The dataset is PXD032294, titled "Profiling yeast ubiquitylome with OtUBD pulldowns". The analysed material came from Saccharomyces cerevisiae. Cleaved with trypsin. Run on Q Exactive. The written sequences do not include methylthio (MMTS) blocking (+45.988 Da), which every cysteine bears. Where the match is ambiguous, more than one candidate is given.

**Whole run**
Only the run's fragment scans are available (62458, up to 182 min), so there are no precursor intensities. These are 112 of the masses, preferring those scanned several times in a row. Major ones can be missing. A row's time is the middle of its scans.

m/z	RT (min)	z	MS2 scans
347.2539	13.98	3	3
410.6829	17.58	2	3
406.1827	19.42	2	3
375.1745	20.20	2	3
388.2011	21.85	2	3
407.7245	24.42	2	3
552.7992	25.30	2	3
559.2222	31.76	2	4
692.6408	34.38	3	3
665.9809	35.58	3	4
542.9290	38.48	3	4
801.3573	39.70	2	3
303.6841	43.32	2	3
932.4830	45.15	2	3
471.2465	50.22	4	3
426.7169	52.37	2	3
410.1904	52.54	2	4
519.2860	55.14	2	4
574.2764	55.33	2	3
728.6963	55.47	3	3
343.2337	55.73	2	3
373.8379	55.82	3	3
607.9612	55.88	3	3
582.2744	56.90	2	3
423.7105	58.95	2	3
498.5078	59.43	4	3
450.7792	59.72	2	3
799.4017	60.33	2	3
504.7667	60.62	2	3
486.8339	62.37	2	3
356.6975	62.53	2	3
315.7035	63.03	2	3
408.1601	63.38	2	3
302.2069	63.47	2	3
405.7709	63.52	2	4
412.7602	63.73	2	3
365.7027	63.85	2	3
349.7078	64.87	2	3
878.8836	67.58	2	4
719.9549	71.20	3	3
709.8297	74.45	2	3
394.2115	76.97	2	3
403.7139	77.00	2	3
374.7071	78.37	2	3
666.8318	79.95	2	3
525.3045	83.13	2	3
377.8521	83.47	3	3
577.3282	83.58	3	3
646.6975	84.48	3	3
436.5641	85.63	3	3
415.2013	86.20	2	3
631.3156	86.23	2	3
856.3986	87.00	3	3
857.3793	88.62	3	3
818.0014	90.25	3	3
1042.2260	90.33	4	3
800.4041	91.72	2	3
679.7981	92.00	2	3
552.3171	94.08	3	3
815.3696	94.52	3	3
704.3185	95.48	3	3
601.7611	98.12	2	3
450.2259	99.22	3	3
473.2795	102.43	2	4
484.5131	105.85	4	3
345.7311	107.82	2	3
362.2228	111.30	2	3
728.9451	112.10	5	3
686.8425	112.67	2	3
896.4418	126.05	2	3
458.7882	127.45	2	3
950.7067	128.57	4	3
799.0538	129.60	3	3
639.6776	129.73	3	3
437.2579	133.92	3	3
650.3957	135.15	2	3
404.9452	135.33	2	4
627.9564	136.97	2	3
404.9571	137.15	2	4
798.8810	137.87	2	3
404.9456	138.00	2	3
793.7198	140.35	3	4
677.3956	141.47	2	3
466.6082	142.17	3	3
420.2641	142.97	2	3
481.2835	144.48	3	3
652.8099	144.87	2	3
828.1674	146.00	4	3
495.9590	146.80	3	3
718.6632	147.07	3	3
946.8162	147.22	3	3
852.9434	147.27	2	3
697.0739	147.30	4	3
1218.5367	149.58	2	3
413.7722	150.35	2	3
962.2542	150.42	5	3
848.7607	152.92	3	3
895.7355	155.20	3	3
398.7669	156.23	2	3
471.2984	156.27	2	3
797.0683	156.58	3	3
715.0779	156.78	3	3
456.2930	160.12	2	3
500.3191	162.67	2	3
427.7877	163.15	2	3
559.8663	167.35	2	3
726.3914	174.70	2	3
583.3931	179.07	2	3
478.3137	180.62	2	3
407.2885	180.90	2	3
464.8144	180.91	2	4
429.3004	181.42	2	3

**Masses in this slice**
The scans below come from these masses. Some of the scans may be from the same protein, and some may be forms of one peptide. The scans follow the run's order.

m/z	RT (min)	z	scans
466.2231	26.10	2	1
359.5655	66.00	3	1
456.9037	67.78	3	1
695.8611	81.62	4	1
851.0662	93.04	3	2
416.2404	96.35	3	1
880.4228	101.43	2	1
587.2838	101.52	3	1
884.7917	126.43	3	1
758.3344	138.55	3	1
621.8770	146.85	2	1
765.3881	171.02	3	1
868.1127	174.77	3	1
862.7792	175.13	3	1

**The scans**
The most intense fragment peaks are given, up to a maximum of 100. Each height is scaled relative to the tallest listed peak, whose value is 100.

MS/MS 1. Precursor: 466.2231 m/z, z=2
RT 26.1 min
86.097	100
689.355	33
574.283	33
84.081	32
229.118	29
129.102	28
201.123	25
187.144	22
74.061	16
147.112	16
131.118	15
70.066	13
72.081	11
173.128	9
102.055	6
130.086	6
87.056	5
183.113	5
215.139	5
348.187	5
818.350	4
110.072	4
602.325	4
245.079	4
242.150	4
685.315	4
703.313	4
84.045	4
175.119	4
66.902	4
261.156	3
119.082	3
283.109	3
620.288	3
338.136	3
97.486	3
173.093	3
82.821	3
Putative peptide: LDEPESNK - 0.99
Identified fragments: {"86.097": "imm L/I", "574.283": "y5", "84.081": "imm K-NH3", "229.118": "b2", "129.102": "y1-H2O", "201.123": "a2", "147.112": "y1", "70.066": "imm P", "102.055": "imm E", "130.086": "y1-NH3", "87.056": "imm N", "348.187": "y3", "818.350": "y7", "685.315": "y6-H2O", "84.045": "imm E-H2O", "261.156": "y2"}

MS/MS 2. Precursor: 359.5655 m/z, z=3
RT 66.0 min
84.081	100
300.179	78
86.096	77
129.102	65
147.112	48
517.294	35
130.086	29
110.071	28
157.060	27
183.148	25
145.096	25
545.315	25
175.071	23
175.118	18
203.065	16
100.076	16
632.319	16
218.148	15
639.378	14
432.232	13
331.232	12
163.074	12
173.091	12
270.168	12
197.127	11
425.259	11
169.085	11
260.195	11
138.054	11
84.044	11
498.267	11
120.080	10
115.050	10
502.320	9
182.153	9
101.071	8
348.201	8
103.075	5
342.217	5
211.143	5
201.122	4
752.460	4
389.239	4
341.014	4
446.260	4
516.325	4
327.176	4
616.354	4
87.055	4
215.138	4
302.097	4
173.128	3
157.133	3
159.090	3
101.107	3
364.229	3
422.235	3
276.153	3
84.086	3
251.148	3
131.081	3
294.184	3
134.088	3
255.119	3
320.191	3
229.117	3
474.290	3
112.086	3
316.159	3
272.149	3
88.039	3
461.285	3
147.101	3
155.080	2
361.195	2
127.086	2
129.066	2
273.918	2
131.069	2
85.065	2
Putative peptide: KVPLHLLEK - 0.99
Identified fragments: {"84.081": "imm K-NH3", "86.096": "imm L/I", "129.102": "y1-H2O", "147.112": "y1", "130.086": "y1-NH3", "110.071": "imm H", "639.378": "y5", "425.259": "y7^2", "84.044": "imm E-H2O", "502.320": "y4", "348.201": "int PLH", "211.143": "b2-NH3", "752.460": "y6", "389.239": "y3", "101.107": "a1", "364.229": "int LHL", "276.153": "y2", "320.191": "y5^2", "461.285": "int PLHL"}

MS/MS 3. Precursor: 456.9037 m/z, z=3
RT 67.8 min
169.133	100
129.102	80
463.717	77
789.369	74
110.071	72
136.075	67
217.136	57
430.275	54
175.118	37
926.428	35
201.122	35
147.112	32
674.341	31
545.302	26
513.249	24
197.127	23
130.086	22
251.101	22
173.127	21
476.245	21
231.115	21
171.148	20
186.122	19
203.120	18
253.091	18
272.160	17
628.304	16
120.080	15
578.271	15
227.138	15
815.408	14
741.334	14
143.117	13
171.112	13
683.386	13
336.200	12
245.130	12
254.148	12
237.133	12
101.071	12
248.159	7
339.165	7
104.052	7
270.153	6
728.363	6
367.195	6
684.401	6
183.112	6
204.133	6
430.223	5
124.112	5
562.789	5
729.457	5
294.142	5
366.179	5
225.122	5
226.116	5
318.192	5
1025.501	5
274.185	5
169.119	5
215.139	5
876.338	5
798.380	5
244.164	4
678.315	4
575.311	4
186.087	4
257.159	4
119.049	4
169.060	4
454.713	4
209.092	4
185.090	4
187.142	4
Putative peptide: LMVVHDEN[+0.9840]GVVR - 0.99
Identified fragments: {"463.717": "y8^2", "789.369": "y7", "110.071": "imm H", "217.136": "a2", "430.275": "y4", "175.118": "y1", "926.428": "y8", "674.341": "y6", "545.302": "y5", "513.249": "y9^2", "628.304": "y11^2", "336.200": "int VVH", "245.130": "b2", "104.052": "imm M", "562.789": "y10^2", "1025.501": "y9", "274.185": "y2", "257.159": "y2-NH3", "454.713": "y8-H2O^2"}

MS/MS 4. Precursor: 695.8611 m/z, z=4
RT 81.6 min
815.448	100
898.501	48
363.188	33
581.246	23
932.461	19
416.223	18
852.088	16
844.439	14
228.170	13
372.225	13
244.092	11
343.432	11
Putative peptide: KVPGNAHEQVVSFNENSKPEIISEK - 0.60; or something unlisted - 0.40
Identified fragments: {"815.448": "y7", "363.188": "y3", "416.223": "b12^3", "228.170": "b2", "244.092": "int NE"}

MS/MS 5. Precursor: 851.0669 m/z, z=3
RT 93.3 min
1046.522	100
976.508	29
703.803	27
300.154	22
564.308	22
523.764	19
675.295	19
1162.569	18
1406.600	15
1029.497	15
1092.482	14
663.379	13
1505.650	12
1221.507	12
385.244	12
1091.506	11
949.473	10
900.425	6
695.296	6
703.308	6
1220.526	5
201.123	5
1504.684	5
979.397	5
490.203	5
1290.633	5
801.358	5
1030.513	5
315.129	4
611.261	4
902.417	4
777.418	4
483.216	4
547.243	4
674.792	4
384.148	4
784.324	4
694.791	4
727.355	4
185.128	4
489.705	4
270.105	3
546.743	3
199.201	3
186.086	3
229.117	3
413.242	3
Putative peptide: no reliable match

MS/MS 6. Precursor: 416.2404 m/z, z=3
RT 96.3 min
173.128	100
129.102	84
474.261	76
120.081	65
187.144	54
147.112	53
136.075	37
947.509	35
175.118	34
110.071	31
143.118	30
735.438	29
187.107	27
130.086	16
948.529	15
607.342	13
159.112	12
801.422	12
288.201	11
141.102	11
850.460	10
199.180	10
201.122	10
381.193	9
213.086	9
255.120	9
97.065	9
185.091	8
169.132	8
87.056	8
Putative peptide: VSIPDKAELFK - 0.99
Identified fragments: {"173.128": "int SI-CO", "129.102": "y1-H2O", "474.261": "y8^2", "120.081": "imm F", "147.112": "y1", "947.509": "y8", "735.438": "y6", "187.107": "b2", "130.086": "y1-NH3", "607.342": "y5", "159.112": "a2", "850.460": "y7", "201.122": "int SI", "213.086": "int PD", "185.091": "int PD-CO"}

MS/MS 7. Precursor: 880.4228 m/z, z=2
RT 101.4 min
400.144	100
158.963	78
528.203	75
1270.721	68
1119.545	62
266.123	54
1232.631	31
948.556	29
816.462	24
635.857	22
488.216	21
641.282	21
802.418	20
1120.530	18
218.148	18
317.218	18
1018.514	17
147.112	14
Putative peptide: CIHQLTTDLQDEVAK - 0.99
Identified fragments: {"400.144": "b3", "528.203": "b4", "1119.545": "y10", "266.123": "int HQ", "1232.631": "y11", "641.282": "b5", "802.418": "y7", "218.148": "y2", "317.218": "y3", "1018.514": "y9", "147.112": "y1"}

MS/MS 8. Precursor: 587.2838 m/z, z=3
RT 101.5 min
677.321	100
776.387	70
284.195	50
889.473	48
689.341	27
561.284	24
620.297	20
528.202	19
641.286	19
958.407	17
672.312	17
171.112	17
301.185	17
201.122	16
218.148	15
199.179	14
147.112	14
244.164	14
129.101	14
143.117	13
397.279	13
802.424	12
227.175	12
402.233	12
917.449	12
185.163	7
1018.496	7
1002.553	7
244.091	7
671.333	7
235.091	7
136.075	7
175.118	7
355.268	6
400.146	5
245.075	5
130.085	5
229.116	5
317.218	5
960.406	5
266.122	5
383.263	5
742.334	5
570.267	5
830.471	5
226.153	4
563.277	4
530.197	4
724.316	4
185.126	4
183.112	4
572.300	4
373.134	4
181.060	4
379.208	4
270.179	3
Same neutral mass as scan 7, at another charge and at about the same time. The peaks in common include that scan's b3, b4, b5, y1, y2, y3, y7 and y9.
Putative peptide: CIHQLTTDLQDEVAK - 0.99
Identified fragments: {"689.341": "y6", "561.284": "y5", "528.202": "b4", "641.286": "b5", "958.407": "b8", "672.312": "y6-NH3", "201.122": "y2-NH3", "218.148": "y2", "147.112": "y1", "129.101": "y1-H2O", "802.424": "y7", "917.449": "y8", "1018.496": "y9", "671.333": "y6-H2O", "235.091": "a2", "400.146": "b3", "245.075": "b2-H2O", "130.085": "y1-NH3", "317.218": "y3", "742.334": "b6", "724.316": "b6-H2O", "373.134": "int QDE", "379.208": "int IHQ"}

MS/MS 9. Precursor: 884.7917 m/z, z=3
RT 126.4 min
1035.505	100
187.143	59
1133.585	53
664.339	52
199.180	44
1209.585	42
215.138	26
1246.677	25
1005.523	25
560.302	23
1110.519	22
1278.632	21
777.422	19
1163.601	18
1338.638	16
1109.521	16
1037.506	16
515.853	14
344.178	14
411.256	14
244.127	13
Putative peptide: ILDAHNIIDQLQDKPENYGNTLK - 0.90
Identified fragments: {"1035.505": "y9", "187.143": "int TL-CO", "1133.585": "b10", "664.339": "b6", "199.180": "a2", "215.138": "int TL", "1246.677": "b11", "1005.523": "b9", "1278.632": "y11", "777.422": "b7", "1163.601": "y10", "244.127": "int DK"}

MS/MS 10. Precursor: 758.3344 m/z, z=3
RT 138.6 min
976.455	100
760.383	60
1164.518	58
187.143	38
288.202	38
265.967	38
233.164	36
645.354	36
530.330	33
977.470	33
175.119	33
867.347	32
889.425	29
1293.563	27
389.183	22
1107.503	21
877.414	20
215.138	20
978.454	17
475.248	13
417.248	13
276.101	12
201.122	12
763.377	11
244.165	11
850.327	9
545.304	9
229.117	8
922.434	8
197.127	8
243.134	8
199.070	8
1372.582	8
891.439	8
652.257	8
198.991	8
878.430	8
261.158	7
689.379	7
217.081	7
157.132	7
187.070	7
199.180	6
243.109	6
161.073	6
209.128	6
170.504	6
Putative peptide: FIQNCSQIEGMSEDDIELR - 0.99
Identified fragments: {"976.455": "y8", "760.383": "y6", "1164.518": "y10", "288.202": "y2", "233.164": "a2", "645.354": "y5", "530.330": "y4", "175.119": "y1", "867.347": "b7", "889.425": "y7", "1293.563": "y11", "1107.503": "y9", "215.138": "int IE-CO", "417.248": "y3", "276.101": "int GMS", "201.122": "int DI-CO", "850.327": "b7-NH3", "229.117": "int DI", "243.134": "int IE", "199.070": "int SE-H2O", "652.257": "b5", "261.158": "b2", "217.081": "int SE", "187.070": "int EG", "243.109": "int QN", "209.128": "y3^2"}

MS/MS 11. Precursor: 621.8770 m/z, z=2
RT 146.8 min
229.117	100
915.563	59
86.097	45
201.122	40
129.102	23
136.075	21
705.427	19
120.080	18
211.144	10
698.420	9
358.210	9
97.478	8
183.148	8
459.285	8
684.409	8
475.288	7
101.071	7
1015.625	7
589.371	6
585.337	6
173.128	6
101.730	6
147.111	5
Putative peptide: VEVPLFVQLAK - 0.99
Identified fragments: {"229.117": "b2", "915.563": "y8", "86.097": "imm L/I", "201.122": "a2", "129.102": "y1-H2O", "705.427": "y6", "120.080": "imm F", "211.144": "int PL", "698.420": "int PLFVQL", "358.210": "int PLF", "183.148": "int PL-CO", "101.071": "imm Q", "585.337": "int PLFVQ", "147.111": "y1"}

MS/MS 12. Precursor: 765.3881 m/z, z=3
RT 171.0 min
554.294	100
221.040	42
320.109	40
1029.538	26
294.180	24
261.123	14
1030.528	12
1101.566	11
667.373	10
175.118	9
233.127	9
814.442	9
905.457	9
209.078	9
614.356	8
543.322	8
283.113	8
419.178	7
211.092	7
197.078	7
Putative peptide: CAVVSAIGSAAFAAGSAFIPYFK - 0.90
Identified fragments: {"554.294": "y4", "221.040": "b2", "320.109": "b3", "1029.538": "y9", "294.180": "y2", "261.123": "int PY", "667.373": "y5", "233.127": "int PY-CO", "814.442": "y6", "419.178": "b4"}

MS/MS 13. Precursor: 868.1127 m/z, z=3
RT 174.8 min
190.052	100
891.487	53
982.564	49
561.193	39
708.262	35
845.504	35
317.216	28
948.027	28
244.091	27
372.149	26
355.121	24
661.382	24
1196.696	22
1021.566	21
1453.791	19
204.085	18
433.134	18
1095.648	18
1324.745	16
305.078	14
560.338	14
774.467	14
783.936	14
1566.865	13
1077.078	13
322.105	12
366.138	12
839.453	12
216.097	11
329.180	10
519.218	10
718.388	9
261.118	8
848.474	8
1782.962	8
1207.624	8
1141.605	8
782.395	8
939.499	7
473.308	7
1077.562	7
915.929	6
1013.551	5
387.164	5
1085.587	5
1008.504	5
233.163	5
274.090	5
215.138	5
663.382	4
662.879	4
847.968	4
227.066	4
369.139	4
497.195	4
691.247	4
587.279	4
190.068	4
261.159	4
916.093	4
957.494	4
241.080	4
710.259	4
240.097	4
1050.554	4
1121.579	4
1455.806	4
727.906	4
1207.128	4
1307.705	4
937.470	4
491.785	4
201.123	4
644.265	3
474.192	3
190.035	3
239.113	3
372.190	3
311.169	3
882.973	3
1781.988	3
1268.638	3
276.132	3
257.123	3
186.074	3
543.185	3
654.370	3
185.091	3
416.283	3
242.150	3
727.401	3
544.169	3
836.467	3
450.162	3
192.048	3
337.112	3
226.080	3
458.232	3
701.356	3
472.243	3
Putative peptide: [+42.0106]-M[+15.9949]DQQFLSQLEQTLHAITSGVGLK - 0.99
Identified fragments: {"190.052": "b1", "891.487": "y17^2", "982.564": "y10", "561.193": "b4", "708.262": "b5", "845.504": "y9", "317.216": "y3", "948.027": "y18^2", "244.091": "int DQ", "372.149": "int DQQ", "661.382": "y7", "1196.696": "y12", "1021.566": "y19^2", "1453.791": "y14", "433.134": "b3", "1095.648": "y11", "1324.745": "y13", "305.078": "b2", "560.338": "y6", "774.467": "y8", "783.936": "y15^2", "1566.865": "y15", "1077.078": "y20-NH3^2", "839.453": "y16-NH3^2", "216.097": "int SQ", "329.180": "int LSQ", "519.218": "int DQQF", "718.388": "y14-H2O^2", "848.474": "y16^2 iso1", "1207.624": "y22^2 iso1", "473.308": "y5", "1085.587": "y20^2", "233.163": "int FL-CO", "215.138": "int TL", "663.382": "y13^2 iso1", "662.879": "y13^2", "847.968": "y16^2", "369.139": "b3-CH4SO", "497.195": "b4-CH4SO", "261.159": "int FL", "241.080": "b2-CH4SO", "727.906": "y14^2 iso1", "1207.128": "y22^2", "1307.705": "y13-NH3", "491.785": "y10^2", "201.123": "int LS", "644.265": "b5-CH4SO", "311.169": "int LSQ-H2O", "882.973": "y17-NH3^2", "1781.988": "y17", "276.132": "int QF", "257.123": "int QQ", "543.185": "b4-H2O", "654.370": "y13-NH3^2", "416.283": "y4", "242.150": "int QL", "727.401": "y14^2", "544.169": "b4-NH3"}

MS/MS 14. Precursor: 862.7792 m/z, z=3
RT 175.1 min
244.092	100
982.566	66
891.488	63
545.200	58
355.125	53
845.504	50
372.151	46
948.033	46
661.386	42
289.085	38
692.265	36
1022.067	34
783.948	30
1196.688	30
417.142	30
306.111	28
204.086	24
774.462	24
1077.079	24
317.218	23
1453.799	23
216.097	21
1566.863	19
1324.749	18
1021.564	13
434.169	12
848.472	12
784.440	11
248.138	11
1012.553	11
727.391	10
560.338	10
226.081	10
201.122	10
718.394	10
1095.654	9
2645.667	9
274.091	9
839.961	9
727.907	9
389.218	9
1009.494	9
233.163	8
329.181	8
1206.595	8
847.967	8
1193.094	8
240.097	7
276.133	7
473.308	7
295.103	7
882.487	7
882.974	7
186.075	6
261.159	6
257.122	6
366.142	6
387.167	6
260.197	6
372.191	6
Against scan 13, the neutral mass is about 16.00 Da lighter. Shared peaks include scan 13's y14, y14^2, y15, y15^2, y16^2, y17^2, y18^2 and y19^2. Shifted by that mass: that scan's b2 to 289.085, b3 to 417.142, b4 to 545.200, b5 to 692.265.
Putative peptide: [+42.0106]-MDQQFLSQLEQTLHAITSGVGLK - 0.99
Identified fragments: {"244.092": "int DQ", "982.566": "y10", "891.488": "y17^2", "545.200": "b4", "845.504": "y9", "372.151": "int DQQ", "948.033": "y18^2", "661.386": "y7", "289.085": "b2", "692.265": "b5", "783.948": "y15^2", "1196.688": "y12", "417.142": "b3", "774.462": "y8", "1077.079": "y20-NH3^2", "317.218": "y3", "1453.799": "y14", "216.097": "int SQ", "1566.863": "y15", "1324.749": "y13", "1021.564": "y19^2", "848.472": "y16^2 iso1", "248.138": "int QF-CO", "1012.553": "y19-H2O^2", "727.391": "y14^2", "560.338": "y6", "201.122": "int LS", "718.394": "y14-H2O^2", "1095.654": "y11", "389.218": "int QFL", "233.163": "int FL-CO", "329.181": "int LSQ", "847.967": "y16^2", "276.133": "int QF", "473.308": "y5", "882.487": "y17-H2O^2", "882.974": "y17-NH3^2", "261.159": "int FL", "257.122": "int QQ", "260.197": "y2"}

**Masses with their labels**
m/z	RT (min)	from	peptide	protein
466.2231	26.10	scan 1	LDEPESNK	CDC34
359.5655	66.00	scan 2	KVPLHLLEK	ARP8
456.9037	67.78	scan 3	LMVVHDEN[+0.9840]GVVR	SMF3
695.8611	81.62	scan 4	KVPGNAHEQVVSFNENSKPEIISEK (uncertain)	ARP8, if the peptide is right
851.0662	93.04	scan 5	unknown	-
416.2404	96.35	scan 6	VSIPDKAELFK	SMF3
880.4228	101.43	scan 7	CIHQLTTDLQDEVAK	KAP123
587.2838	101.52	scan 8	CIHQLTTDLQDEVAK	KAP123
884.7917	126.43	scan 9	ILDAHNIIDQLQDKPENYGNTLK	ARP8
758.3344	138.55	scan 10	FIQNCSQIEGMSEDDIELR	KAP123
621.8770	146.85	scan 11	VEVPLFVQLAK	RTS1
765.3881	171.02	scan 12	CAVVSAIGSAAFAAGSAFIPYFK	KAP123
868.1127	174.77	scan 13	[+42.0106]-M[+15.9949]DQQFLSQLEQTLHAITSGVGLK	KAP123
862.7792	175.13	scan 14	[+42.0106]-MDQQFLSQLEQTLHAITSGVGLK	KAP123

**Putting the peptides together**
- Scans 2 and 9: 2 peptides of Actin-like protein ARP8 (ARP8, Q12386). These scans cover residues 150-158 and 675-697 of its 881 residues. Scan 4 may belong here too.
- Scans 3 and 6: 2 peptides of Iron transporter SMF3 (SMF3, Q12078). These scans cover residues 174-184 and 401-412 of its 473 residues.
- Scans 7, 8, 10, 12, 13 and 14: 4 peptides of Importin subunit beta-4 (KAP123, P40069). These scans cover residues 1-23, 420-434, 500-522 and 531-549 of its 1113 residues.